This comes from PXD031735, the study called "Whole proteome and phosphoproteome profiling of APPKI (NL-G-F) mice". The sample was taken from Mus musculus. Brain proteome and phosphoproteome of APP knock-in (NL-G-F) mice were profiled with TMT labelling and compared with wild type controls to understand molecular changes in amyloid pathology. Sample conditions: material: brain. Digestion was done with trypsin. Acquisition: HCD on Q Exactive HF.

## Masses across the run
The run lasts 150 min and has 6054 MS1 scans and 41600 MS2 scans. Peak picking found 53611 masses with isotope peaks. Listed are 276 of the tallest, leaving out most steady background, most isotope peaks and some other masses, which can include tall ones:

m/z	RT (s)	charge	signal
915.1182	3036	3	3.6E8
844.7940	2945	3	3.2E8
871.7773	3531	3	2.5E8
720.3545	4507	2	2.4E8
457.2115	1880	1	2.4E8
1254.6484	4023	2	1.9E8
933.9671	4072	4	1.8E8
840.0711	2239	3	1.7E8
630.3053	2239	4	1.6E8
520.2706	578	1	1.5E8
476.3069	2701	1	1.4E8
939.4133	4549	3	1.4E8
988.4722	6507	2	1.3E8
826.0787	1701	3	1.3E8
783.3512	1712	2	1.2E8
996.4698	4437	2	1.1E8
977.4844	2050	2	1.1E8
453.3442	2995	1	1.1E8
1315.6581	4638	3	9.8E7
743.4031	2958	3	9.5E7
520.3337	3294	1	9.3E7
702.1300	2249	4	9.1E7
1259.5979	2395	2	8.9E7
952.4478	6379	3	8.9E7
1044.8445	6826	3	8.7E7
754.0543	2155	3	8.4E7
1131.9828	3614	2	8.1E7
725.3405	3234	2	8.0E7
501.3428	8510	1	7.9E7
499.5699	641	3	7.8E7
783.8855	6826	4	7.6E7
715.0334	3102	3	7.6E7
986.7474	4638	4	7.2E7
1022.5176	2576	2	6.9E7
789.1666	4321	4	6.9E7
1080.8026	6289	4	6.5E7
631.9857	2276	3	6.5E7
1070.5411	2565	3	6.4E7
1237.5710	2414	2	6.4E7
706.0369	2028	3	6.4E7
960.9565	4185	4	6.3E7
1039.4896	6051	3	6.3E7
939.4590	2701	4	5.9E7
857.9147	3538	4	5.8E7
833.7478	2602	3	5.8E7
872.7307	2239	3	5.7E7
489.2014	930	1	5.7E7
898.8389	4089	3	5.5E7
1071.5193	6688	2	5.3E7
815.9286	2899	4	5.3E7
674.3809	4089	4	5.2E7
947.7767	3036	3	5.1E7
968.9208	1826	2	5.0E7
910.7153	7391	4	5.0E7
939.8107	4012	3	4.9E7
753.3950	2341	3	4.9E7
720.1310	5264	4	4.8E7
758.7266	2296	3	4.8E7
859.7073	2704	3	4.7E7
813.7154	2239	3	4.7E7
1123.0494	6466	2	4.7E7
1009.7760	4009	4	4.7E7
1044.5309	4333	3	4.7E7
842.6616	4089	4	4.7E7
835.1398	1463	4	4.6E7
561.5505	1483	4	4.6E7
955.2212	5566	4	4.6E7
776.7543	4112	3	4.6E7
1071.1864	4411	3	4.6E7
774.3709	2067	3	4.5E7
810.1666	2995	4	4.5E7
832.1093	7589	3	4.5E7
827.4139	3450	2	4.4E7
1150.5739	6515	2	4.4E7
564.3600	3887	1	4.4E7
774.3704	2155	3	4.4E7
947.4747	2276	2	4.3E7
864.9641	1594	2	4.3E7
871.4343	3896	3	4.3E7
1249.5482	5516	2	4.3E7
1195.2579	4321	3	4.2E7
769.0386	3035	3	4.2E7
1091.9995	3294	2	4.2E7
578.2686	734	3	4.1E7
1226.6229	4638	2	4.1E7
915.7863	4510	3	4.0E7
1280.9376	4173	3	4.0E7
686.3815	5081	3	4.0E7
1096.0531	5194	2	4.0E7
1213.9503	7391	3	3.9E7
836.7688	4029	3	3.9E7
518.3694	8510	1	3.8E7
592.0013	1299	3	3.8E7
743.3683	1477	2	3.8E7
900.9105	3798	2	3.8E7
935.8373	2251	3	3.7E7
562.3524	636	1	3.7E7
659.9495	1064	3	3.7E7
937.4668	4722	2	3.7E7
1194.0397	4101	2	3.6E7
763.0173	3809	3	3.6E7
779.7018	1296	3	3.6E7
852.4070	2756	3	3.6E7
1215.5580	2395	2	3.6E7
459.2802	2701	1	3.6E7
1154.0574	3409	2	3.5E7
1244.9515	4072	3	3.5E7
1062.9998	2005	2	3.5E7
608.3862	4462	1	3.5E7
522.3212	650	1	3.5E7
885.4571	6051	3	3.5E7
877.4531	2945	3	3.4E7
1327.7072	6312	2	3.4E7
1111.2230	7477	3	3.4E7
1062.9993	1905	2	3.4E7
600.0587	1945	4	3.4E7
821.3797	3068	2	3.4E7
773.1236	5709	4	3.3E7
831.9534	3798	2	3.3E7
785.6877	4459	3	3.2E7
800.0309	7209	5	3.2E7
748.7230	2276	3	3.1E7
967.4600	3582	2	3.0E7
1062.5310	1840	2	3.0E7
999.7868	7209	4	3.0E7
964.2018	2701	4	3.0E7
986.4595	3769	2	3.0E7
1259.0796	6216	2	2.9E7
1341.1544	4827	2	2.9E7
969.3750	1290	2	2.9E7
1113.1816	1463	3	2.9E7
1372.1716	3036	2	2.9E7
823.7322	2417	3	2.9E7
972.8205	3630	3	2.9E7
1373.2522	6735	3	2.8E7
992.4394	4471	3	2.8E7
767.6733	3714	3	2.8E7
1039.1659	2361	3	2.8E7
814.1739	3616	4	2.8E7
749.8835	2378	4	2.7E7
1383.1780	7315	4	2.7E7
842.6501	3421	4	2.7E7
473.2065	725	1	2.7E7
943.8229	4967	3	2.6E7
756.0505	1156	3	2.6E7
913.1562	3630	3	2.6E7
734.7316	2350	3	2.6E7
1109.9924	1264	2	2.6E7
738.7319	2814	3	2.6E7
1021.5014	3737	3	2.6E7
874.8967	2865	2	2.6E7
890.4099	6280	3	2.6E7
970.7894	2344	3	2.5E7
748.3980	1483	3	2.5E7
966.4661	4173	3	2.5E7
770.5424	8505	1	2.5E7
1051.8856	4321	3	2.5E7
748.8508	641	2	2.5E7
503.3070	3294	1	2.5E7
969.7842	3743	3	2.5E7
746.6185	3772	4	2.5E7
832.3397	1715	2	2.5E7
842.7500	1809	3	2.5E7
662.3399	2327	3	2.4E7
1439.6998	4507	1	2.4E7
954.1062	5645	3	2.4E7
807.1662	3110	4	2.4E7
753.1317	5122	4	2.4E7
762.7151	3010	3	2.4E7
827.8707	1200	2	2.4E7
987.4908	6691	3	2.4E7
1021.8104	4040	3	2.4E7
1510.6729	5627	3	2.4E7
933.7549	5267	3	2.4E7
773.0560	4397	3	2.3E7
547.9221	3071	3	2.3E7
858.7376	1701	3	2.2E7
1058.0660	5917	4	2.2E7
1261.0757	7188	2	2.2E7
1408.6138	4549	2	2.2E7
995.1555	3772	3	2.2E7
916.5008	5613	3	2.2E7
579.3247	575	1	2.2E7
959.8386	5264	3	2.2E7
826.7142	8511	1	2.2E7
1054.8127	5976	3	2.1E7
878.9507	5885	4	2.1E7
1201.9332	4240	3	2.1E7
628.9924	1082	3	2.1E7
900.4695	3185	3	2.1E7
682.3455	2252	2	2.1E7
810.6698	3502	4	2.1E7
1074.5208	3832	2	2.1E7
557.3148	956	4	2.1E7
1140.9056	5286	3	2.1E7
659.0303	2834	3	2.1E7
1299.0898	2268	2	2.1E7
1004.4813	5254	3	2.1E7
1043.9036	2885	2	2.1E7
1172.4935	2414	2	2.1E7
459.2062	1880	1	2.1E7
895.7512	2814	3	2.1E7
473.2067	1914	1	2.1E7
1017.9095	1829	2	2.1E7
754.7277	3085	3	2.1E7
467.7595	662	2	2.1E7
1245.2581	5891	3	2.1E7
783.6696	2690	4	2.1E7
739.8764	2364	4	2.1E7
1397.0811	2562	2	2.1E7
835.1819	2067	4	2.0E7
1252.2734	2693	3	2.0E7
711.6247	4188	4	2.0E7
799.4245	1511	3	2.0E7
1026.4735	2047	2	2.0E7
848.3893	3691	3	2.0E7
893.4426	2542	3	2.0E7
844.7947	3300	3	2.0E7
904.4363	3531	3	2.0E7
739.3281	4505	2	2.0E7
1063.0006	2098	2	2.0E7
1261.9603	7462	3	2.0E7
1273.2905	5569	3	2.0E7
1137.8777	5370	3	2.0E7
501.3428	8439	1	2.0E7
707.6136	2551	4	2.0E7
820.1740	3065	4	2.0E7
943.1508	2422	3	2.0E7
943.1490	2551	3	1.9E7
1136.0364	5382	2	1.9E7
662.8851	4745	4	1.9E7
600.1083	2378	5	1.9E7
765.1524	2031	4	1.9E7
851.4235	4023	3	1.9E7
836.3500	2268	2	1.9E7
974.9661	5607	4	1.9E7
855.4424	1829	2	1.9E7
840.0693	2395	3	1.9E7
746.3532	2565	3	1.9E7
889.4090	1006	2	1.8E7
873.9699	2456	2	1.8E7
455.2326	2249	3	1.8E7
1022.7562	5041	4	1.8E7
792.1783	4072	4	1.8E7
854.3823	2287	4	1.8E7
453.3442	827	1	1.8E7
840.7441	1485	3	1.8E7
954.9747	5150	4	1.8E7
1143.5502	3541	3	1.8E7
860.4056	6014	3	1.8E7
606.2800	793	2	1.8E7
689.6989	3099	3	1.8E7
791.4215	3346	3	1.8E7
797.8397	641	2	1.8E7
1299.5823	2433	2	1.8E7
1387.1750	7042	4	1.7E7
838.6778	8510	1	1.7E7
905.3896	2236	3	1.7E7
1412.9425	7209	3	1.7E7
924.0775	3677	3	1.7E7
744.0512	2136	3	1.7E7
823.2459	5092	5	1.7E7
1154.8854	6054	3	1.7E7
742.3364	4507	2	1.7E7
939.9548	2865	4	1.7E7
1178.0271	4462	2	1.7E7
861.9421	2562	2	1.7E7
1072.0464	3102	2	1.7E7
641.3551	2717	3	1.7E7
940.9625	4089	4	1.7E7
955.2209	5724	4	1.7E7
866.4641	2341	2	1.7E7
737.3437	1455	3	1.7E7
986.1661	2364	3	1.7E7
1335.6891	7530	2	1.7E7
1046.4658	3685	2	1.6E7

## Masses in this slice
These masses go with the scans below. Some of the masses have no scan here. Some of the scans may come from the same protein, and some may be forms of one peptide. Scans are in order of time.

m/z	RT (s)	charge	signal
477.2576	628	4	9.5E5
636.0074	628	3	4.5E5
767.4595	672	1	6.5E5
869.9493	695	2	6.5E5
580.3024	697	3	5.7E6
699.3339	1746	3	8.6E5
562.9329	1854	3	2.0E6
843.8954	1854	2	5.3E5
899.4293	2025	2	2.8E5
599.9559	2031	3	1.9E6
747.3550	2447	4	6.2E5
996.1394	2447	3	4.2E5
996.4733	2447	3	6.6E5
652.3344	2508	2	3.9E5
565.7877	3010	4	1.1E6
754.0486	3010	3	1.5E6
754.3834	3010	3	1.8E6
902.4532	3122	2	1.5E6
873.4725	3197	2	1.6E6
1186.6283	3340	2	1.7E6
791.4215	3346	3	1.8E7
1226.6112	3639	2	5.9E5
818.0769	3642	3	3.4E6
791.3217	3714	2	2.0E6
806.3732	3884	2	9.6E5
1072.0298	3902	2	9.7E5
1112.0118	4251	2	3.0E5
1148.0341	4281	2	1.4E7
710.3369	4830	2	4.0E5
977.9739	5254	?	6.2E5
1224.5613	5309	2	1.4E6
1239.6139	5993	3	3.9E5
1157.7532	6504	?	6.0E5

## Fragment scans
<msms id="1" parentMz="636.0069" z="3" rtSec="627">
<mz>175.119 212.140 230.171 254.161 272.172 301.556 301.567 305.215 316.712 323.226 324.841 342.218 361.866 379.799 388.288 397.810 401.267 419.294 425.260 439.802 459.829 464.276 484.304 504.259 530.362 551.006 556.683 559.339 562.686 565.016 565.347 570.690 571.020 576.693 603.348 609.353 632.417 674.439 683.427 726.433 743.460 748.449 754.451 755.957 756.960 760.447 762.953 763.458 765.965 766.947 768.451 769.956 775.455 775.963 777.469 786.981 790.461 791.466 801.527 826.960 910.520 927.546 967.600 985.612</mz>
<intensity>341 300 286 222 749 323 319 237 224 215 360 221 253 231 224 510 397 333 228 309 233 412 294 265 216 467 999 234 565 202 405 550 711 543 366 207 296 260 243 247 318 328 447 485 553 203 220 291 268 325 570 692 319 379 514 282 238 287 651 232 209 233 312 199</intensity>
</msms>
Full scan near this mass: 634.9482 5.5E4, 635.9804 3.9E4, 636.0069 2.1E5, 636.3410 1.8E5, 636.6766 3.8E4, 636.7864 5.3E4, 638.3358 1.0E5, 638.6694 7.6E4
Best hit: (tmtpro)-RGRS(ph)PS(ph)PK(tmtpro)PR
Confidence: very strong
Also possible: nothing close
From: Serine/arginine repetitive matrix protein 2 (Srrm2, Q8BTI8)
Peak annotations: 175.119 y1, 254.161 y2-H2O, 272.172 y2, 305.215 cleaved tag, 401.267 y4(2+), 484.304 y6-H3PO4(2+), 504.259 b6-H3PO4(2+), 603.348 precursor-H3PO4(3+), 674.439 b3, 743.460 b4-H3PO4, 801.527 y4, 967.600 y6-H3PO4

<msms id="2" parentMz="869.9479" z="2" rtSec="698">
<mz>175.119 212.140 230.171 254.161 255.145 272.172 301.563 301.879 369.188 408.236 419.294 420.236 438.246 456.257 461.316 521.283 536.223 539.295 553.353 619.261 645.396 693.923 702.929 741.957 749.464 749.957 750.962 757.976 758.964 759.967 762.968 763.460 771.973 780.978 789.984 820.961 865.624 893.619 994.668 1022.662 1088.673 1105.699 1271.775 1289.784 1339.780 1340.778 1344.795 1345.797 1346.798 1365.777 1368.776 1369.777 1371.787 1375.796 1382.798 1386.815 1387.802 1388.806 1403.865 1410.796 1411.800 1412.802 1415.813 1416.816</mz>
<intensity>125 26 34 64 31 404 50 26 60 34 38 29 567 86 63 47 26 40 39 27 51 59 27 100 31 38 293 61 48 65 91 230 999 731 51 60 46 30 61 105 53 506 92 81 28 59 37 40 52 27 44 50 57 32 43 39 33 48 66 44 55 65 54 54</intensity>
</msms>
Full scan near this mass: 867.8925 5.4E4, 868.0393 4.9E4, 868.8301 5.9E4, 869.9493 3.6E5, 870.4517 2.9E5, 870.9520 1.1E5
Best hit: (tmtpro)-RK(tmtpro)ET(ph)PS(ph)PR
Confidence: very strong
Also possible: nothing close
From: Serine/arginine repetitive matrix protein 2 (Srrm2, Q8BTI8)
Peak annotations: 175.119 y1, 254.161 y2-H2O, 255.145 y2-NH3, 272.172 y2, 438.246 y4-H3PO4, 461.316 b1, 536.223 y4, 553.353 b4-H3PO4(2+), 619.261 y5-H3PO4, 820.961 precursor-H3PO4(2+), 865.624 a2, 893.619 b2, 994.668 a3, 1022.662 b3, 1105.699 b4-H3PO4

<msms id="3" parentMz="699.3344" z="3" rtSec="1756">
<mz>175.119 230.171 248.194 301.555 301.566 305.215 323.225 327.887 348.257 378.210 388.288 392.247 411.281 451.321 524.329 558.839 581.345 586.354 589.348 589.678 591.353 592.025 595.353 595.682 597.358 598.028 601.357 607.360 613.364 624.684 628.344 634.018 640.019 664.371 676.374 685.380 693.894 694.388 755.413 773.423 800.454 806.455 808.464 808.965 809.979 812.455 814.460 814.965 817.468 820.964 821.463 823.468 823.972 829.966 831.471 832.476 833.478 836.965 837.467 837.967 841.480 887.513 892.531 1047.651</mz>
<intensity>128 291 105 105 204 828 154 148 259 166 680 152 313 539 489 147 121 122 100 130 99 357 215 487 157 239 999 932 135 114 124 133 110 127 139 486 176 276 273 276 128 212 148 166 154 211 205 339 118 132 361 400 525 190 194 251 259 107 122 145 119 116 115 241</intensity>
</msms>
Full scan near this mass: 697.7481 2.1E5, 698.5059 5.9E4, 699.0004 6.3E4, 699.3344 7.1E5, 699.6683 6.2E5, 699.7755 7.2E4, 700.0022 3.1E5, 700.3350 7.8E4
Best hit: (tmtpro)-SS(ph)RS(ph)S(ph)PELTRK(tmtpro)
Confidence: weak
Also possible: nothing close
From: Serine/arginine repetitive matrix protein 2 (Srrm2, Q8BTI8), if the peptide is right
Peak annotations: 305.215 cleaved tag, 392.247 b1, 411.281 y4(2+), 451.321 y1, 524.329 y6(2+), 558.839 y7-H3PO4(2+), 1047.651 y6

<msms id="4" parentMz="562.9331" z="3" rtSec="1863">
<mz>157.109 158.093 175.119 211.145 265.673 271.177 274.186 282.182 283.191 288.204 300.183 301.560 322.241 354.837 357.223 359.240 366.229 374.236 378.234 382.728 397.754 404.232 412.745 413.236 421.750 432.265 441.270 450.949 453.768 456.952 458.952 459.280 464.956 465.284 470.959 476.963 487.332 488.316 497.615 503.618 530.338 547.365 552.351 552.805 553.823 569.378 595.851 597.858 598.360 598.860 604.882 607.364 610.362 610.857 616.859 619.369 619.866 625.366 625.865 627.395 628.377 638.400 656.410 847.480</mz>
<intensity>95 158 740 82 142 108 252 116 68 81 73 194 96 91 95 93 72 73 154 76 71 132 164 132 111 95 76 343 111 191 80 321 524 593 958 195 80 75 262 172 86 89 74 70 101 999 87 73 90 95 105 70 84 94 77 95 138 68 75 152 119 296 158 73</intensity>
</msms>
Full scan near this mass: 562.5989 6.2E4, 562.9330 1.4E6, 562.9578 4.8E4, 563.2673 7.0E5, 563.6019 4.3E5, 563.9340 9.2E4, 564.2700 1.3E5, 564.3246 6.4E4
Best hit: (tmtpro)-S(ph)RS(ph)RS(ph)PLAIR
Confidence: strong
Also possible: nothing close
From: Serine/arginine repetitive matrix protein 2 (Srrm2, Q8BTI8)
Peak annotations: 157.109 y1-H2O, 158.093 y1-NH3, 175.119 y1, 265.673 b2-H3PO4(2+), 271.177 y2-NH3, 282.182 internal PLA, 288.204 y2, 359.240 y3, 397.754 y7-H3PO4(2+), 530.338 b2-H3PO4, 552.351 y5-NH3, 569.378 y5, 638.400 y6-H3PO4

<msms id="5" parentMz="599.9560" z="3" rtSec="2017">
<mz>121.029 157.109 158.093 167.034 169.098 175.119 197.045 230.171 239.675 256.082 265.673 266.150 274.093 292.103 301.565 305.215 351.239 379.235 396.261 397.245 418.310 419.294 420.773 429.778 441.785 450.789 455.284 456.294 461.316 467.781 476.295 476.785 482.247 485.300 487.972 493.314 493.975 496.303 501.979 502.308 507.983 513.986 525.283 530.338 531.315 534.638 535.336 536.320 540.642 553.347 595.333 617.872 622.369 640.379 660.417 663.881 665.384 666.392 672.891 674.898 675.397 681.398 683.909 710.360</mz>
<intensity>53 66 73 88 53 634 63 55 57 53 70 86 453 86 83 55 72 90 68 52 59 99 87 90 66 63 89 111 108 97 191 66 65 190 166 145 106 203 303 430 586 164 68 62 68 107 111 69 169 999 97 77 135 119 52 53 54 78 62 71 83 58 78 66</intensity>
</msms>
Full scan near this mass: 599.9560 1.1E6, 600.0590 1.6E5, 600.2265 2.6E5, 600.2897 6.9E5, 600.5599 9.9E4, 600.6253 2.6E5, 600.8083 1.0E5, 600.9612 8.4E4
Best hit: (tmtpro)-RS(ph)LT(ph)RS(ph)PPAIR
Confidence: very strong
Also possible: nothing close
From: Serine/arginine repetitive matrix protein 2 (Srrm2, Q8BTI8)
Peak annotations: 157.109 y1-H2O, 158.093 y1-NH3, 175.119 y1, 265.673 b2-H3PO4(2+), 266.150 internal PPA, 305.215 cleaved tag, 379.235 internal PPAI, 456.294 y4, 461.316 b1, 530.338 b2-H3PO4, 536.320 y5-NH3, 553.347 y5, 622.369 y6-H3PO4

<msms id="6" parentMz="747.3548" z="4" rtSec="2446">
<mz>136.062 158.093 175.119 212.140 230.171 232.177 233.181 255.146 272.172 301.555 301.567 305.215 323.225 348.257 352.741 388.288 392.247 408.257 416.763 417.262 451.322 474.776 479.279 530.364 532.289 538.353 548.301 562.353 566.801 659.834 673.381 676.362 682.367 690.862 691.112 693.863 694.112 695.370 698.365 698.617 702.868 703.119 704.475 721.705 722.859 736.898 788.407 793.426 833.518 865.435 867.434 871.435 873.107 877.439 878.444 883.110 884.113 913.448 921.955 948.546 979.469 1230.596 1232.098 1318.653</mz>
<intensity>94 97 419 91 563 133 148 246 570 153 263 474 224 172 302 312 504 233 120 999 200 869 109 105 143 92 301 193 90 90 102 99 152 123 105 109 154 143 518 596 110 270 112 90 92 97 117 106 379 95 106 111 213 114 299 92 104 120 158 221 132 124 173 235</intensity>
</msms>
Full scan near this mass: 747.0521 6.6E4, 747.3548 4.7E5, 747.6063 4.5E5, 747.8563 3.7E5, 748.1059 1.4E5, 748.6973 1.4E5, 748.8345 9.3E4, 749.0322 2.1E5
Best hit: (tmtpro)-SSS(ph)FSEEK(tmtpro)GES(ph)DDEK(tmtpro)PR
Confidence: strong
Also possible: (tmtpro)-SSSFS(ph)EEK(tmtpro)GES(ph)DDEK(tmtpro)PR [very weak]
The doubt is over which residue is modified.
From: Apoptotic chromatin condensation inducer in the nucleus (Acin1, Q9JIX8)
Peak annotations (best match): 158.093 y1-NH3, 175.119 y1, 255.146 y2-NH3, 272.172 y2, 305.215 cleaved tag, 352.741 y3(2+), 392.247 b1, 408.257 y4-H2O(2+), 417.262 y4(2+), 474.776 y5(2+), 479.279 b2, 530.364 internal K(tmtpro)P, 532.289 y6(2+), 548.301 b3-H3PO4, 562.353 internal EK(tmtpro), 566.801 y7-H3PO4(2+), 659.834 y9-H3PO4(2+), 695.370 b4-H3PO4, 704.475 y3, 722.859 precursor-H3PO4(4+), 736.898 b8-H3PO4(2+), 833.518 y4, 948.546 y5, 1318.653 y9-H3PO4

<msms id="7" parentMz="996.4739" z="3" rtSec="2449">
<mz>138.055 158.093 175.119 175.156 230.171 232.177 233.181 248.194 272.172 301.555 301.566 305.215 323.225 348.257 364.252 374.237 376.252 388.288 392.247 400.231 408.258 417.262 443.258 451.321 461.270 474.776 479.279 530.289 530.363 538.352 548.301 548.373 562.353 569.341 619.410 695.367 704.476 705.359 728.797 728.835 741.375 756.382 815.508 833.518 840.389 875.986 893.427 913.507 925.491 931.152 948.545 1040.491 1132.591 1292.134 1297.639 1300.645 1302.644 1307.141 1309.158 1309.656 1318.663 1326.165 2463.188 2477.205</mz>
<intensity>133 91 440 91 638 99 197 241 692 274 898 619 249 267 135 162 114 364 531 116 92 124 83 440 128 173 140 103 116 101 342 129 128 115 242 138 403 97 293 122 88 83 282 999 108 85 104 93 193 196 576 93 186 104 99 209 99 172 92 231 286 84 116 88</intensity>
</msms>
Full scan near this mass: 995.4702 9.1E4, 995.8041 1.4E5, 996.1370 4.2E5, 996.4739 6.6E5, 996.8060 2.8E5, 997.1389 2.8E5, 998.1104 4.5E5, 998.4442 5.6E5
Best hit: (tmtpro)-SSS(ph)FSEEK(tmtpro)GES(ph)DDEK(tmtpro)PR as its M+1 isotope
Confidence: moderate
Also possible: (tmtpro)-SSSFS(ph)EEK(tmtpro)GES(ph)DDEK(tmtpro)PR as its M+1 isotope [very weak]
The doubt is over which residue is modified.
From: Apoptotic chromatin condensation inducer in the nucleus (Acin1, Q9JIX8)
Peak annotations (best match): 158.093 y1-NH3, 175.119 y1, 272.172 y2, 305.215 cleaved tag, 364.252 a1, 392.247 b1, 408.258 y4-H2O(2+), 417.262 y4(2+), 461.270 b2-H2O, 474.776 y5(2+), 479.279 b2, 530.363 internal K(tmtpro)P, 548.301 b3-H3PO4, 562.353 internal EK(tmtpro), 695.367 b4-H3PO4, 704.476 y3, 815.508 y4-H2O, 833.518 y4, 875.986 y10-H3PO4(2+), 948.545 y5, 1040.491 b7-H3PO4, 1132.591 y7-H3PO4, 1318.663 y9-H3PO4

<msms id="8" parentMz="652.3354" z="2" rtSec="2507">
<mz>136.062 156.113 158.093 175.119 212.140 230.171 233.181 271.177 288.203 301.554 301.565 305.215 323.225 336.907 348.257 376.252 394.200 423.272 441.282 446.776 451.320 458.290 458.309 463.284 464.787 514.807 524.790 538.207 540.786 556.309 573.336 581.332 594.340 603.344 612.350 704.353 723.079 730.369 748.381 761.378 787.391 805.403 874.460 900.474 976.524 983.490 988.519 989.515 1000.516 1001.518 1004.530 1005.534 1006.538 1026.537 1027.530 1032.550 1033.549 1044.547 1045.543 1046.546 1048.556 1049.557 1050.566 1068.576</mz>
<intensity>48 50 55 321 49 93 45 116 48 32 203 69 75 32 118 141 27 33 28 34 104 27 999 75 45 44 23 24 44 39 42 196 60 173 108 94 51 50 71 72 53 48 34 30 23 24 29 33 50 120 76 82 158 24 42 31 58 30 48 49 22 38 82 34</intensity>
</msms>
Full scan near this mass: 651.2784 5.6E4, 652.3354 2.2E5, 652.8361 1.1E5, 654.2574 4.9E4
Best hit: (tmtpro)-AST(ph)SDGILR
Confidence: weak
Also possible: (tmtpro)-ASTS(ph)DGILR [weak]
The doubt is over which residue is modified.
From: Rho-related BTB domain-containing protein 2 (Rhobtb2, Q91V93)
Peak annotations (best match): 158.093 y1-NH3, 175.119 y1, 271.177 y2-NH3, 288.203 y2, 305.215 cleaved tag, 348.257 a1, 376.252 b1, 441.282 y4-NH3, 458.309 y4, 463.284 b2, 556.309 y5-NH3, 573.336 y5, 603.344 precursor-H3PO4(2+), 748.381 b5-H3PO4, 805.403 b6-H3PO4

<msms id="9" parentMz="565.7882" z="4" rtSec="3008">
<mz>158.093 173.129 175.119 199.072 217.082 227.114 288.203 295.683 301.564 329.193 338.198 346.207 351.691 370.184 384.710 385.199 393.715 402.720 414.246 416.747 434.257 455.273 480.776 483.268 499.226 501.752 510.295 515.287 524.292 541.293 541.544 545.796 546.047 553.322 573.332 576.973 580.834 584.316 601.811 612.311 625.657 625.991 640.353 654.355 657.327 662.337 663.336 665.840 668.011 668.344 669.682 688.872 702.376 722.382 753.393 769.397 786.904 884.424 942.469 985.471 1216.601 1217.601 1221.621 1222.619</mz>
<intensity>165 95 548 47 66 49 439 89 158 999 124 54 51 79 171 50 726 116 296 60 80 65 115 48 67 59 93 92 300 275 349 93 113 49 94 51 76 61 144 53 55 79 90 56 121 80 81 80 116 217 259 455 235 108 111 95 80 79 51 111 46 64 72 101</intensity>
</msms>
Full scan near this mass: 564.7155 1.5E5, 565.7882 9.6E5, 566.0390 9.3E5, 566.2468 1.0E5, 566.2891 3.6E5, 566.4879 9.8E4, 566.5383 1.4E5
Best hit: (tmtpro)-EREIQSITDESRGS(ph)IR
Confidence: strong
Also possible: nothing close
From: Solute carrier family 12 member 5 (Slc12a5, Q91V14)
Peak annotations: 158.093 y1-NH3, 175.119 y1, 199.072 internal TD-H2O, 217.082 internal TD, 288.203 y2, 295.683 b2(2+), 329.193 y6-H3PO4(2+), 351.691 b3-NH3(2+), 393.715 y7-H3PO4(2+), 414.246 y4-H3PO4, 416.747 b4(2+), 434.257 b1, 480.776 b5(2+), 501.752 y9-H3PO4(2+), 515.287 b6-H2O(2+), 524.292 b6(2+), 541.293 precursor-H3PO4(4+), 541.544 precursor-H3PO4(4+)+i, 573.332 b2-NH3, 580.834 b7(2+), 601.811 y11-H3PO4(2+), 665.840 y12-H3PO4(2+), 688.872 b9(2+), 702.376 b3-NH3, 722.382 y13-H3PO4(2+), 753.393 b10(2+), 786.904 y14-H3PO4(2+)

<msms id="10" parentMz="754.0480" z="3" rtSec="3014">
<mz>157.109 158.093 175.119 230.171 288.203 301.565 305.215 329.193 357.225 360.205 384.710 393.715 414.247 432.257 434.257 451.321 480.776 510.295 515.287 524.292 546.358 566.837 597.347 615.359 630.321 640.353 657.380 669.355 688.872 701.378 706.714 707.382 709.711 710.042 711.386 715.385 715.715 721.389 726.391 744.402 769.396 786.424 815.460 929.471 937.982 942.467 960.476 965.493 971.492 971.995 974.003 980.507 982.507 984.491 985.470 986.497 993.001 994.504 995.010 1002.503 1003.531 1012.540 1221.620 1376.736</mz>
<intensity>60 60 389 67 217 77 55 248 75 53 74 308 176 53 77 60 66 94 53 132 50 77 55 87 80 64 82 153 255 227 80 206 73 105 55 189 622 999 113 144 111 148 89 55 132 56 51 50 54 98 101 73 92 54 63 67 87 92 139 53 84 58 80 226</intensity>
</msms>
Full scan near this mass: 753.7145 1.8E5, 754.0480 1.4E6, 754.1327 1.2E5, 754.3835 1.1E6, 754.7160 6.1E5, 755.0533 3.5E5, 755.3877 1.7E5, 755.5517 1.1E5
Same neutral mass as scan 9, in a different charge state and at about the same time. The peaks in common include that scan's b1, b5(2+), b6(2+), b9(2+), y1 and y2.
Best hit: (tmtpro)-EREIQSITDESRGS(ph)IR
Confidence: moderate
Also possible: (tmtpro)-EREIQSITDES(ph)RGSIR [very weak]
The doubt is over which residue is modified.
From: Solute carrier family 12 member 5 (Slc12a5, Q91V14)
Peak annotations (best match): 157.109 y1-H2O, 158.093 y1-NH3, 175.119 y1, 288.203 y2, 305.215 cleaved tag, 329.193 y6-H3PO4(2+), 357.225 y3-H3PO4, 360.205 b3(2+), 393.715 y7-H3PO4(2+), 414.247 y4-H3PO4, 434.257 b1, 480.776 b5(2+), 515.287 b6-H2O(2+), 524.292 b6(2+), 657.380 y6-H3PO4, 688.872 b9(2+), 721.389 precursor-H3PO4(3+), 786.424 y7-H3PO4, 815.460 b4-NH3, 937.982 b14-H3PO4(2+), 1002.503 y9-H3PO4, 1376.736 b9

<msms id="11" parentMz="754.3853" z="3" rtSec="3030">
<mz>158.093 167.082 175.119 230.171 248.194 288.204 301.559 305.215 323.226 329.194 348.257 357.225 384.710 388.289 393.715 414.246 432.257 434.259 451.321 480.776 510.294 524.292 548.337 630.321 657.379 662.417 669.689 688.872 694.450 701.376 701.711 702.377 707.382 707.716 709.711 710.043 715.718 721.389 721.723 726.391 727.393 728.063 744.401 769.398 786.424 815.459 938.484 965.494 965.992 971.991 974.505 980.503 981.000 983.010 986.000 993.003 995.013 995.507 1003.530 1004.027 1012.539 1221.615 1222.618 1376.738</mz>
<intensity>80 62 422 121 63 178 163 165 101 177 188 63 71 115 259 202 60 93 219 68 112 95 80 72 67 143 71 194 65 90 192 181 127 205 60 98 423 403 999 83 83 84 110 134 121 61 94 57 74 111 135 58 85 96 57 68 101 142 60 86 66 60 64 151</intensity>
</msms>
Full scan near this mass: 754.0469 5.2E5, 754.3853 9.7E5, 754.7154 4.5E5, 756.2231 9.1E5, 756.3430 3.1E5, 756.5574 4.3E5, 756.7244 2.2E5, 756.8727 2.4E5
Best hit: (tmtpro)-EREIQSITDESRGS(ph)IR as its M+1 isotope
Confidence: weak
Also possible: (tmtpro)-EREIQSITDES(ph)RGSIR as its M+1 isotope [very weak]
The doubt is over which residue is modified.
From: Solute carrier family 12 member 5 (Slc12a5, Q91V14)
Peak annotations (best match): 158.093 y1-NH3, 175.119 y1, 288.204 y2, 305.215 cleaved tag, 329.194 y6-H3PO4(2+), 357.225 y3-H3PO4, 393.715 y7-H3PO4(2+), 414.246 y4-H3PO4, 434.259 b1, 480.776 b5(2+), 524.292 b6(2+), 657.379 y6-H3PO4, 688.872 b9(2+), 702.377 b3-NH3, 721.389 precursor-H3PO4(3+), 721.723 precursor-H3PO4(3+)+i, 786.424 y7-H3PO4, 815.459 b4-NH3, 1376.738 b9

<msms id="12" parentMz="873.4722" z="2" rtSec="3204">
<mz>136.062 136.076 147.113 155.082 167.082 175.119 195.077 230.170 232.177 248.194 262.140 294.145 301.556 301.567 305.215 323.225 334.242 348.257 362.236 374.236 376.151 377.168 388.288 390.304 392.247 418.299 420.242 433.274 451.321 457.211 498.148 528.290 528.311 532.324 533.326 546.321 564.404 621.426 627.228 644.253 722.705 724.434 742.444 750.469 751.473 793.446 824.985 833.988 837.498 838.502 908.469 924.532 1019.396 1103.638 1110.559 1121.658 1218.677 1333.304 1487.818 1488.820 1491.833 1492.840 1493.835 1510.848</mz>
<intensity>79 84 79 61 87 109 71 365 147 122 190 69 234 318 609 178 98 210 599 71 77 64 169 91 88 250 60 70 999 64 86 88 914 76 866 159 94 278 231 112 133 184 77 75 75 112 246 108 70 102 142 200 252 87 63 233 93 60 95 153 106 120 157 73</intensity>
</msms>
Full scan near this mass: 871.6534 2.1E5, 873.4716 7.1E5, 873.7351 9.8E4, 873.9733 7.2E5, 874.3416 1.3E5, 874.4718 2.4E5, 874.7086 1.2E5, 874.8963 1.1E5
Best hit: (tmtpro)-GPS(ph)PVSSEGIK(tmtpro)
Confidence: strong
Also possible: (tmtpro)-GPSPVS(ph)SEGIK(tmtpro) [very weak]
The doubt is over which residue is modified.
From: Solute carrier family 12 member 5 (Slc12a5, Q91V14)
Peak annotations (best match): 305.215 cleaved tag, 334.242 a1, 362.236 b1, 451.321 y1, 528.311 b3-H3PO4, 564.404 y2, 621.426 y3, 724.434 b5-H3PO4, 750.469 y4, 837.498 y5, 924.532 y6

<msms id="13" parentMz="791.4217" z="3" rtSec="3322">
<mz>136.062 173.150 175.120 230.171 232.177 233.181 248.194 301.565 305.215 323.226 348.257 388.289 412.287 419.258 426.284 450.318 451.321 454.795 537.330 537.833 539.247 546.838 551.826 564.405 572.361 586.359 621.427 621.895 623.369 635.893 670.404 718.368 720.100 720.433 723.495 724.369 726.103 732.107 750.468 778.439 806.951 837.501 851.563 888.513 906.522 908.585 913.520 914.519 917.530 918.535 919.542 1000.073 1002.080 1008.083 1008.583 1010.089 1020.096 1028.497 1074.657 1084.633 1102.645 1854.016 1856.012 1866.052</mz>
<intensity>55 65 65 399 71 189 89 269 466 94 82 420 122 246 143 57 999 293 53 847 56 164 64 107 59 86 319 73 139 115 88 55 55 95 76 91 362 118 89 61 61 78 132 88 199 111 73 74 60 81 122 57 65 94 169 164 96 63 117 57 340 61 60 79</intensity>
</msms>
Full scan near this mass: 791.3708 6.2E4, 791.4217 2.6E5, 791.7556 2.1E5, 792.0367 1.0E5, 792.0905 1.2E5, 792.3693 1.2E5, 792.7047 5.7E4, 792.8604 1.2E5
Against scan 12, the neutral mass is about 626.31 Da heavier. The peaks in common include that scan's y1, y2, y3, y4 and y5.
Best hit: (tmtpro)-NK(tmtpro)GPS(ph)PVS(ph)SEGIK(tmtpro)
Confidence: strong
Also possible: (tmtpro)-NK(tmtpro)GPS(ph)PVSS(ph)EGIK(tmtpro) [very weak]
The doubt is over which residue is modified.
From: Solute carrier family 12 member 5 (Slc12a5, Q91V14)
Peak annotations (best match): 305.215 cleaved tag, 419.258 b1, 426.284 b2(2+), 451.321 y1, 454.795 b3(2+), 537.833 b5-H3PO4(2+), 551.826 y8-H3PO4(2+), 564.405 y2, 586.359 b6-H3PO4(2+), 621.427 y3, 635.893 b7-H3PO4(2+), 750.468 y4, 837.501 y5, 851.563 b2, 906.522 y6-H3PO4, 908.585 b3, 1074.657 b5-H3PO4, 1102.645 y8-H3PO4, 1856.012 y12-H3PO4

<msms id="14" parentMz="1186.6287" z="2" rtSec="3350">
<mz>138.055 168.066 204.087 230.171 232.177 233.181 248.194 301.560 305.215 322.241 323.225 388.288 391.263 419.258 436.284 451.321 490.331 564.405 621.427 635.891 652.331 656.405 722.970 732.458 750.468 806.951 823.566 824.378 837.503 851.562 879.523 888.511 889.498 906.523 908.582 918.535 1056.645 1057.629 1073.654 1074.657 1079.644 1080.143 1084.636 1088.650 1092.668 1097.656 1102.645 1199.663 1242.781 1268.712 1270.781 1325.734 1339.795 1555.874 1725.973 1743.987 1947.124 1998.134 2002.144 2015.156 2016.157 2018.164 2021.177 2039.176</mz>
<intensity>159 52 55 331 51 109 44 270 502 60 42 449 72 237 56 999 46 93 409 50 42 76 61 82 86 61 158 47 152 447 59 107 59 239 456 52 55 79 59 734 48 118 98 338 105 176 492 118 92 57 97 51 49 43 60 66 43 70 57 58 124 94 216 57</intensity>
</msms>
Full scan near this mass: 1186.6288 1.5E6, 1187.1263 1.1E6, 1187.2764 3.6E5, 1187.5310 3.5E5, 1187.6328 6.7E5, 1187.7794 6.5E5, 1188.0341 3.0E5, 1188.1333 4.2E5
Same neutral mass as scan 13, at another charge and at about the same time. Recurring here: scan 13's b1, b2, b3, y1, y2, y3, y4 and y5.
Best hit: (tmtpro)-NK(tmtpro)GPS(ph)PVS(ph)SEGIK(tmtpro)
Confidence: very strong
Also possible: nothing close
From: Solute carrier family 12 member 5 (Slc12a5, Q91V14)
Peak annotations: 305.215 cleaved tag, 391.263 a1, 419.258 b1, 451.321 y1, 490.331 internal K(tmtpro)G, 564.405 y2, 621.427 y3, 635.891 b7-H3PO4(2+), 732.458 y4-H2O, 750.468 y4, 823.566 a2, 837.503 y5, 851.562 b2, 906.523 y6-H3PO4, 908.582 b3, 1074.657 b5-H3PO4, 1102.645 y8-H3PO4, 1270.781 b7-H3PO4

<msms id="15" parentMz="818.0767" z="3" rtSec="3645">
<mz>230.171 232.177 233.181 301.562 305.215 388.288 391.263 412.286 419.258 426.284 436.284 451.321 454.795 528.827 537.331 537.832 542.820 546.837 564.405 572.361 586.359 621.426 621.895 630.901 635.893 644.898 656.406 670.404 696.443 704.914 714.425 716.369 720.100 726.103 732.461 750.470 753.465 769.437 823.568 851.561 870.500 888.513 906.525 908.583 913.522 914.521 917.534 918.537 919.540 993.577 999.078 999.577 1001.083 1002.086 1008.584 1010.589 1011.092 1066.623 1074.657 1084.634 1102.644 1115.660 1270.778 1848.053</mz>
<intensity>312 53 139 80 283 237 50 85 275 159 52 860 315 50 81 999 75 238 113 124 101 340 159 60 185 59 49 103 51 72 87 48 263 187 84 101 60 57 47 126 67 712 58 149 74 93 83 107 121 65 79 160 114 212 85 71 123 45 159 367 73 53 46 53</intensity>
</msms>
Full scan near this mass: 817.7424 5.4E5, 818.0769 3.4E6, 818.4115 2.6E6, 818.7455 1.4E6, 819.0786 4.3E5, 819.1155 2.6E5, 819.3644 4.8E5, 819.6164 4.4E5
Compared with scan 13, the neutral mass is about 79.96 Da heavier. Shared peaks include that scan's b2, b2(2+), b3, b3(2+), y1, y2, y3 and y4.
Best hit: (tmtpro)-NK(tmtpro)GPS(ph)PVS(ph)S(ph)EGIK(tmtpro)
Confidence: very strong
Also possible: nothing close
From: Solute carrier family 12 member 5 (Slc12a5, Q91V14)
Peak annotations: 305.215 cleaved tag, 391.263 a1, 419.258 b1, 426.284 b2(2+), 451.321 y1, 454.795 b3(2+), 537.832 b5-H3PO4(2+), 564.405 y2, 586.359 b6-H3PO4(2+), 621.426 y3, 635.893 b7-H3PO4(2+), 732.461 y4-H2O, 750.470 y4, 823.568 a2, 851.561 b2, 908.583 b3, 1074.657 b5-H3PO4, 1270.778 b7-H3PO4

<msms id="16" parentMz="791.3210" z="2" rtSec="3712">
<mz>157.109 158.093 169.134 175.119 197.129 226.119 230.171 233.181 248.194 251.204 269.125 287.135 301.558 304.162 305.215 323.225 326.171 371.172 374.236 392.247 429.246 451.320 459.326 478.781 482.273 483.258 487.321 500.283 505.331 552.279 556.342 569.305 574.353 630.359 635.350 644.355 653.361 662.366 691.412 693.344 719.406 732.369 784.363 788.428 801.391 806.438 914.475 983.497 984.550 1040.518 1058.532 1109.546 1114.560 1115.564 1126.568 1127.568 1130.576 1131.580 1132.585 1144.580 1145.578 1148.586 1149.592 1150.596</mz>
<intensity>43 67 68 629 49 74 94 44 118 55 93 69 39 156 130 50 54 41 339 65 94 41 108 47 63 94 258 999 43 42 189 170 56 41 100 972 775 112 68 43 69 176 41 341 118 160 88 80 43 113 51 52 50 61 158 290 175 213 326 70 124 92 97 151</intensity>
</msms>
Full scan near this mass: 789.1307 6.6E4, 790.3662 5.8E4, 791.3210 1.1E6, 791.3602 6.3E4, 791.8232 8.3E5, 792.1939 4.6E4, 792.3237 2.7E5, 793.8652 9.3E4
Best hit: (tmtpro)-SLS(ph)Y(ph)S(ph)PVER
Confidence: strong
Also possible: nothing close
From: Serine/arginine repetitive matrix protein 2 (Srrm2, Q8BTI8)
Peak annotations: 157.109 y1-H2O, 158.093 y1-NH3, 175.119 y1, 287.135 y2-NH3, 304.162 y2, 305.215 cleaved tag, 326.171 internal PVE, 392.247 b1, 482.273 y4-H2O, 483.258 y4-NH3, 487.321 b2-H2O, 500.283 y4, 505.331 b2, 569.305 y5-H3PO4, 574.353 b3-H3PO4

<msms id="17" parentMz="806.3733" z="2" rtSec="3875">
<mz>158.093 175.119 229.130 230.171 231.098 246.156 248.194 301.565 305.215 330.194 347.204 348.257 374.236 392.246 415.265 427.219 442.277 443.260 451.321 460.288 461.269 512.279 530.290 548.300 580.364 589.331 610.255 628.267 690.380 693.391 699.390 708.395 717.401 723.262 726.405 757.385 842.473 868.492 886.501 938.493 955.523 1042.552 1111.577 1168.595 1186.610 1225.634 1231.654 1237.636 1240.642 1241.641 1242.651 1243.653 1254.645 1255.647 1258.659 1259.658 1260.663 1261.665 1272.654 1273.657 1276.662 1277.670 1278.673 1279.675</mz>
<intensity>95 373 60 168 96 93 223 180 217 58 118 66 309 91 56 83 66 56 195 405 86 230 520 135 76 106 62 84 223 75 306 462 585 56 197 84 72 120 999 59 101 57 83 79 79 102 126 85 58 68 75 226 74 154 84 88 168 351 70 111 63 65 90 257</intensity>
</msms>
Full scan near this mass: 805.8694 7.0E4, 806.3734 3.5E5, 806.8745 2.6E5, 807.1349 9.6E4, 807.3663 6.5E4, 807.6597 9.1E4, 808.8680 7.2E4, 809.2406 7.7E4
Best hit: (tmtpro)-SS(ph)S(ph)PVTELTAR
Confidence: weak
Also possible: (tmtpro)-S(ph)SS(ph)PVTELTAR [weak]
The doubt is over which residue is modified.
From: Serine/arginine repetitive matrix protein 2 (Srrm2, Q8BTI8)
Peak annotations (best match): 158.093 y1-NH3, 175.119 y1, 229.130 y2-NH3, 246.156 y2, 305.215 cleaved tag, 347.204 y3, 392.246 b1, 427.219 internal PVTE, 442.277 y4-H2O, 443.260 y4-NH3, 460.288 y4, 461.269 b2-H3PO4, 589.331 y5, 628.267 b3-H3PO4, 690.380 y6, 757.385 precursor-H3PO4(2+), 868.492 y8-H2O, 886.501 y8, 955.523 y9-H3PO4

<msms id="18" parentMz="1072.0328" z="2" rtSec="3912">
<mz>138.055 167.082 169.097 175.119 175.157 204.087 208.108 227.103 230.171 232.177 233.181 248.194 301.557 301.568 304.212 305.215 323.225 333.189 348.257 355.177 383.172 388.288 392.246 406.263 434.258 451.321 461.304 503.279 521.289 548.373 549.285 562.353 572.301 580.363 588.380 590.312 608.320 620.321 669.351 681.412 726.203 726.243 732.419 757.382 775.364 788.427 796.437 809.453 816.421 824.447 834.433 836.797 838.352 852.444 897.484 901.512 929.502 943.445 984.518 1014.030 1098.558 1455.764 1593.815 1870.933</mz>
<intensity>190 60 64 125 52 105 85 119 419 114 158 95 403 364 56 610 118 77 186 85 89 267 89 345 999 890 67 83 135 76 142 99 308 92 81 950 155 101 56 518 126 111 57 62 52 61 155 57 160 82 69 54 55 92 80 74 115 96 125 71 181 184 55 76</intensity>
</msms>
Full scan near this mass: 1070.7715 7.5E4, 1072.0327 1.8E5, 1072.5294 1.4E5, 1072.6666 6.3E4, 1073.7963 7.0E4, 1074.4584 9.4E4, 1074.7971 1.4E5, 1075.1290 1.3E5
Best hit: (tmtpro)-ESS(ph)PFINSTDTEK(tmtpro)
Confidence: very strong
Also possible: nothing close
From: Solute carrier family 12 member 5 (Slc12a5, Q91V14)
Peak annotations: 305.215 cleaved tag, 406.263 a1, 434.258 b1, 451.321 y1, 503.279 b2-H2O, 521.289 b2, 562.353 y2-H2O, 580.363 y2, 590.312 b3-H3PO4, 681.412 y3, 796.437 y4, 834.433 b5-H3PO4, 897.484 y5, 984.518 y6, 1098.558 y7, 1455.764 y10

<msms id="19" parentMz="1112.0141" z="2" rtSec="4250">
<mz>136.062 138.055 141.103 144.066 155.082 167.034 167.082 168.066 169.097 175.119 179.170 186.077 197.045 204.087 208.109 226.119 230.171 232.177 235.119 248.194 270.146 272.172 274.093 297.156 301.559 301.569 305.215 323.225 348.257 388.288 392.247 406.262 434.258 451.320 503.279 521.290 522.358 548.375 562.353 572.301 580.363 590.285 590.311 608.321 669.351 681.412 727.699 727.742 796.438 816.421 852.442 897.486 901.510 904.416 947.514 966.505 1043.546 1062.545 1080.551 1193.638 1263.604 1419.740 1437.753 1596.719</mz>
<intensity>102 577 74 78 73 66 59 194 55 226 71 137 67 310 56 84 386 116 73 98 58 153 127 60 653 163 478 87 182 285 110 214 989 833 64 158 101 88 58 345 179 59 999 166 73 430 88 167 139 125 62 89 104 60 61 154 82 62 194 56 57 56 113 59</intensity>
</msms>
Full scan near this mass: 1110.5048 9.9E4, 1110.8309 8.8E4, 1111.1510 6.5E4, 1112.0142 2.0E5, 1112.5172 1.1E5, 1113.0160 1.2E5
Against scan 18, this peptide measures about 79.96 Da heavier. Recurring here: scan 18's b1, b2, y1, y2, y3, y4 and y5.
Best hit: (tmtpro)-ESS(ph)PFINS(ph)TDTEK(tmtpro)
Confidence: strong
Also possible: nothing close
From: Solute carrier family 12 member 5 (Slc12a5, Q91V14)
Peak annotations: 305.215 cleaved tag, 406.262 a1, 434.258 b1, 451.320 y1, 503.279 b2-H2O, 521.290 b2, 562.353 y2-H2O, 580.363 y2, 590.311 b3-H3PO4, 681.412 y3, 796.438 y4, 897.486 y5, 947.514 b6-H3PO4, 966.505 y6-H3PO4, 1080.551 y7-H3PO4, 1193.638 y8-H3PO4, 1437.753 y10-H3PO4

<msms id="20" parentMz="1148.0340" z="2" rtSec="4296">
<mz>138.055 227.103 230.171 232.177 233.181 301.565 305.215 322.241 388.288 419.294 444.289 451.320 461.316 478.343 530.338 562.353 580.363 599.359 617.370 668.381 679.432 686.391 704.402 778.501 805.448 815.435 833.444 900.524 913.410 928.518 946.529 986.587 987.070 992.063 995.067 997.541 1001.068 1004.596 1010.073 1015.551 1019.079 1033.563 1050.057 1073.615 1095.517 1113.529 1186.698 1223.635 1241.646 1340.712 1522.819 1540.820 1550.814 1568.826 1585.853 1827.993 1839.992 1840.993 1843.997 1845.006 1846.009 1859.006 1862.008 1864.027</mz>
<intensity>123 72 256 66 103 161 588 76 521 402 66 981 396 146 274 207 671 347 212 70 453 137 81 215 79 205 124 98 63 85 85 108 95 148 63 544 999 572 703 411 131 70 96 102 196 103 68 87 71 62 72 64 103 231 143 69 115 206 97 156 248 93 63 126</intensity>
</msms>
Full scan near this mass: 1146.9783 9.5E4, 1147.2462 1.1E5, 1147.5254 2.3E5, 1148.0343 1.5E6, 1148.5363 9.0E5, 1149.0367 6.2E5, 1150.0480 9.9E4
Best hit: (tmtpro)-RSS(ph)S(ph)ELS(ph)PEVVEK(tmtpro)
Confidence: very weak
Also possible: (tmtpro)-RS(ph)SS(ph)ELS(ph)PEVVEK(tmtpro) [very weak]
The doubt is over which residue is modified.
From: Serine/arginine repetitive matrix protein 2 (Srrm2, Q8BTI8), if the peptide is right
Peak annotations (best match): 305.215 cleaved tag, 451.320 y1, 461.316 b1, 530.338 b2-H2O, 562.353 y2-H2O, 580.363 y2, 617.370 b3-H3PO4, 679.432 y3, 778.501 y4, 913.410 b5-H3PO4, 986.587 y6-H2O, 1004.596 y6, 1073.615 y7-H3PO4, 1186.698 y8-H3PO4

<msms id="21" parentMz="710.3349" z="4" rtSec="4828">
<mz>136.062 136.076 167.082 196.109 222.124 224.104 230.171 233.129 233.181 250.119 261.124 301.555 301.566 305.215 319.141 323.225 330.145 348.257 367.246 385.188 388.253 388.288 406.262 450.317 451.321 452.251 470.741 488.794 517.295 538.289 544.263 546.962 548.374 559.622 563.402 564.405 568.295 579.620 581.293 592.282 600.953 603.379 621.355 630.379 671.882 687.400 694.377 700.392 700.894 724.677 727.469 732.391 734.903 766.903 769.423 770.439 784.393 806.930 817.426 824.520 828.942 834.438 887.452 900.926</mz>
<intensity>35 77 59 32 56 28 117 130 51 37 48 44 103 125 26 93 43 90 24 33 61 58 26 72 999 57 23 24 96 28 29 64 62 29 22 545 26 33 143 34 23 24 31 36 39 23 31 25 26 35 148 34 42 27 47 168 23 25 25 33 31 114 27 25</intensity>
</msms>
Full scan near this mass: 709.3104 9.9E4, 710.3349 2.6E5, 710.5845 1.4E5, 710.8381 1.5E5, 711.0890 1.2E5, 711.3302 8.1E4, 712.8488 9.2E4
Best hit: (tmtpro)-M(ox)ELGT(ph)PLRHS(ph)GSTS(ph)PYLK(tmtpro)
Confidence: very weak
Also possible: (tmtpro)-M(ox)ELGT(ph)PLRHSGS(ph)TS(ph)PYLK(tmtpro) [very weak]; (tmtpro)-M(ox)ELGT(ph)PLRHSGST(ph)S(ph)PYLK(tmtpro) [very weak]; (tmtpro)-M(ox)ELGT(ph)PLRHS(ph)GS(ph)TSPYLK(tmtpro) [very weak]
The doubt is over which residue is modified.
From: Serine/arginine repetitive matrix protein 2 (Srrm2, Q8BTI8), if the peptide is right
Peak annotations (best match): 136.076 imm. Y, 233.129 internal PY-CO, 261.124 internal PY, 305.215 cleaved tag, 367.246 internal PLR, 451.321 y1, 452.251 b1, 517.295 b2-CH4SO, 564.405 y2, 581.293 b2, 630.379 b3-CH4SO, 687.400 b4-CH4SO, 694.377 b3, 727.469 y3, 824.520 y4, 834.438 b5-H3PO4

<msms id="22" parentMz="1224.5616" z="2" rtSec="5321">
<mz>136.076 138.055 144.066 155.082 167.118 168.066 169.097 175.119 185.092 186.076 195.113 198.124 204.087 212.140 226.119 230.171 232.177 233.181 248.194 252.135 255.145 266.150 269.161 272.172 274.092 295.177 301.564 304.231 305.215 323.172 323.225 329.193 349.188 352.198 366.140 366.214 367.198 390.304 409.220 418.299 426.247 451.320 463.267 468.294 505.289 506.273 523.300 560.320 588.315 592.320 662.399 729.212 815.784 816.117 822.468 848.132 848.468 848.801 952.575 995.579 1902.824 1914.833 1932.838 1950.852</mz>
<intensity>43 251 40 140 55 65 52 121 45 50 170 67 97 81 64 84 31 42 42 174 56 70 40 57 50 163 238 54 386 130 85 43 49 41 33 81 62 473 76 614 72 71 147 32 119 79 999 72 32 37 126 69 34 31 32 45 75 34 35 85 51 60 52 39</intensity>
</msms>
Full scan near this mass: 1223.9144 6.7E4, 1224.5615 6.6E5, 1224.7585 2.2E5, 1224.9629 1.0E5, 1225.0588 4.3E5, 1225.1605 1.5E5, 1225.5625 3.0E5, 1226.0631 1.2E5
Best hit: (tmtpro)-TPM(ox)SVLQQTGGS(ph)MMDGPGPR as its M+1 isotope
Confidence: very weak
Also possible: (tmtpro)-TPMSVLQQTGGS(ph)MM(ox)DGPGPR as its M+1 isotope [very weak]; (tmtpro)-TPMSVLQQT(ph)GGSM(ox)MDGPGPR as its M+1 isotope [very weak]; (tmtpro)-TPMSVLQQTGGS(ph)M(ox)MDGPGPR as its M+1 isotope [very weak]
The doubt is over which residue is modified.
From: Serine/arginine repetitive matrix protein 2 (Srrm2, Q8BTI8), if the peptide is right
Peak annotations (best match): 175.119 y1, 255.145 y2-NH3, 272.172 y2, 305.215 cleaved tag, 329.193 y3, 409.220 y4-NH3, 426.247 y4

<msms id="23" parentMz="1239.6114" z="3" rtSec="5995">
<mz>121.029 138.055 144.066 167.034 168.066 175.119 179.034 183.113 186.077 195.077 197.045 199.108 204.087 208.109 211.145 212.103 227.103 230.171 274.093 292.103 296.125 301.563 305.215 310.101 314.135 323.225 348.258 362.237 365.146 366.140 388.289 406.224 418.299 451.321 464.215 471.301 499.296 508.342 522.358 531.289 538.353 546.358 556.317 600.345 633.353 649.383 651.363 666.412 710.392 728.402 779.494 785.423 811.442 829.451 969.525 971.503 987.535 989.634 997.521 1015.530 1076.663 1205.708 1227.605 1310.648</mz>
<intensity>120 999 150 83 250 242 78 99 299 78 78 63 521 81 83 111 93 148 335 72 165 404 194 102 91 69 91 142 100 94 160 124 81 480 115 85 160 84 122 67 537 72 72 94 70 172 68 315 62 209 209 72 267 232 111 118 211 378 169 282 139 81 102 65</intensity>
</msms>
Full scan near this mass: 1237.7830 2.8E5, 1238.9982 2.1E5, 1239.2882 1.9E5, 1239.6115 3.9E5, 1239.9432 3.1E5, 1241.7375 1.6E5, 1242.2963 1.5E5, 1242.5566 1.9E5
Best hit: (tmtpro)-GHTQTWPDTSS(ph)PEVM(ox)QTQVESPLLQSK(tmtpro) as its M+1 isotope
Confidence: moderate
Also possible: (tmtpro)-GHTQTWPDTS(ph)SPEVM(ox)QTQVESPLLQSK(tmtpro) as its M+1 isotope [very weak]; (tmtpro)-GHTQTWPDT(ph)SSPEVM(ox)QTQVESPLLQSK(tmtpro) as its M+1 isotope [very weak]; (tmtpro)-GHTQTWPDTSSPEVM(ox)QT(ph)QVESPLLQSK(tmtpro) as its M+1 isotope [very weak]
The doubt is over which residue is modified.
From: Serine/arginine repetitive matrix protein 2 (Srrm2, Q8BTI8)
Peak annotations (best match): 296.125 internal PDT-H2O, 305.215 cleaved tag, 314.135 internal PDT, 362.237 b1, 406.224 b5-H2O(2+), 451.321 y1, 471.301 a2, 499.296 b2, 538.353 y2, 600.345 b3, 649.383 y3-NH3, 666.412 y3, 710.392 b4-H2O, 728.402 b4, 779.494 y4, 811.442 b5-H2O, 829.451 b5, 987.535 a6, 989.634 y6, 997.521 b6-H2O, 1015.530 b6, 1076.663 y7, 1205.708 y8, 1227.605 b8, 1310.648 b9-H2O

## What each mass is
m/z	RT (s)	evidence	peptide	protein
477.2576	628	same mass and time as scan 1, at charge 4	(tmtpro)-RGRS(ph)PS(ph)PK(tmtpro)PR	Srrm2
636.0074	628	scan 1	(tmtpro)-RGRS(ph)PS(ph)PK(tmtpro)PR	Srrm2
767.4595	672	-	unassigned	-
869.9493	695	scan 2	(tmtpro)-RK(tmtpro)ET(ph)PS(ph)PR	Srrm2
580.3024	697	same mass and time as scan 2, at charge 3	(tmtpro)-RK(tmtpro)ET(ph)PS(ph)PR	Srrm2
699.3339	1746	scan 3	(tmtpro)-SS(ph)RS(ph)S(ph)PELTRK(tmtpro) (only a guess)	Srrm2, if the peptide is right
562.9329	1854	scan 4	(tmtpro)-S(ph)RS(ph)RS(ph)PLAIR	Srrm2
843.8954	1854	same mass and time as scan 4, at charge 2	(tmtpro)-S(ph)RS(ph)RS(ph)PLAIR	Srrm2
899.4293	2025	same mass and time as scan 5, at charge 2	(tmtpro)-RS(ph)LT(ph)RS(ph)PPAIR	Srrm2
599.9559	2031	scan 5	(tmtpro)-RS(ph)LT(ph)RS(ph)PPAIR	Srrm2
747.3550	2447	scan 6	(tmtpro)-SSS(ph)FSEEK(tmtpro)GES(ph)DDEK(tmtpro)PR (site uncertain)	Acin1
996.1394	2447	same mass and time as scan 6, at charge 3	(tmtpro)-SSS(ph)FSEEK(tmtpro)GES(ph)DDEK(tmtpro)PR (site uncertain)	Acin1
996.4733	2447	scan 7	(tmtpro)-SSS(ph)FSEEK(tmtpro)GES(ph)DDEK(tmtpro)PR as its M+1 isotope (site uncertain)	Acin1
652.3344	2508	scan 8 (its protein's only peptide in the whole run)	(tmtpro)-AST(ph)SDGILR (site uncertain)	Rhobtb2 (rests on one peptide)
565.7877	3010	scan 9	(tmtpro)-EREIQSITDESRGS(ph)IR	Slc12a5
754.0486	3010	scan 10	(tmtpro)-EREIQSITDESRGS(ph)IR (site uncertain)	Slc12a5
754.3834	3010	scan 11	(tmtpro)-EREIQSITDESRGS(ph)IR as its M+1 isotope (site uncertain)	Slc12a5
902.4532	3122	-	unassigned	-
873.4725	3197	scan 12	(tmtpro)-GPS(ph)PVSSEGIK(tmtpro) (site uncertain)	Slc12a5
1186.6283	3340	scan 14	(tmtpro)-NK(tmtpro)GPS(ph)PVS(ph)SEGIK(tmtpro)	Slc12a5
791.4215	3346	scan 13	(tmtpro)-NK(tmtpro)GPS(ph)PVS(ph)SEGIK(tmtpro) (site uncertain)	Slc12a5
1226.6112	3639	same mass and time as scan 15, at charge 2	(tmtpro)-NK(tmtpro)GPS(ph)PVS(ph)S(ph)EGIK(tmtpro)	Slc12a5
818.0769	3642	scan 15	(tmtpro)-NK(tmtpro)GPS(ph)PVS(ph)S(ph)EGIK(tmtpro)	Slc12a5
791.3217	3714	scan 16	(tmtpro)-SLS(ph)Y(ph)S(ph)PVER	Srrm2
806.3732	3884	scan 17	(tmtpro)-SS(ph)S(ph)PVTELTAR (site uncertain)	Srrm2
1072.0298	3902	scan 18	(tmtpro)-ESS(ph)PFINSTDTEK(tmtpro)	Slc12a5
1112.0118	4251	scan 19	(tmtpro)-ESS(ph)PFINS(ph)TDTEK(tmtpro)	Slc12a5
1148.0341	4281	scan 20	(tmtpro)-RSS(ph)S(ph)ELS(ph)PEVVEK(tmtpro) (only a guess)	Srrm2, if the peptide is right
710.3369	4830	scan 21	(tmtpro)-M(ox)ELGT(ph)PLRHS(ph)GSTS(ph)PYLK(tmtpro) (only a guess)	Srrm2, if the peptide is right
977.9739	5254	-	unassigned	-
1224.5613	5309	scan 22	(tmtpro)-TPM(ox)SVLQQTGGS(ph)MMDGPGPR as its M+1 isotope (only a guess)	Srrm2, if the peptide is right
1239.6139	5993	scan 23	(tmtpro)-GHTQTWPDTSS(ph)PEVM(ox)QTQVESPLLQSK(tmtpro) as its M+1 isotope (site uncertain)	Srrm2
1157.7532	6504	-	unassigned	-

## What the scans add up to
- Scans 1, 2, 4, 5, 16, 17 and 23: 7 peptides of Serine/arginine repetitive matrix protein 2 (Srrm2, Q8BTI8). These scans cover residues 1028-1054, 1066-1076, 1715-1724, 1994-2003, 2018-2028, 2644-2652 and 2686-2693 of its 2703 residues. Scans 3, 20, 21 and 22 may belong here too.
- Scans 9, 10, 11, 12, 13, 14, 15, 18 and 19: 4 peptides of Solute carrier family 12 member 5 (Slc12a5, Q91V14). These scans cover residues 47-59, 950-965 and 1040-1052 of its 1138 residues.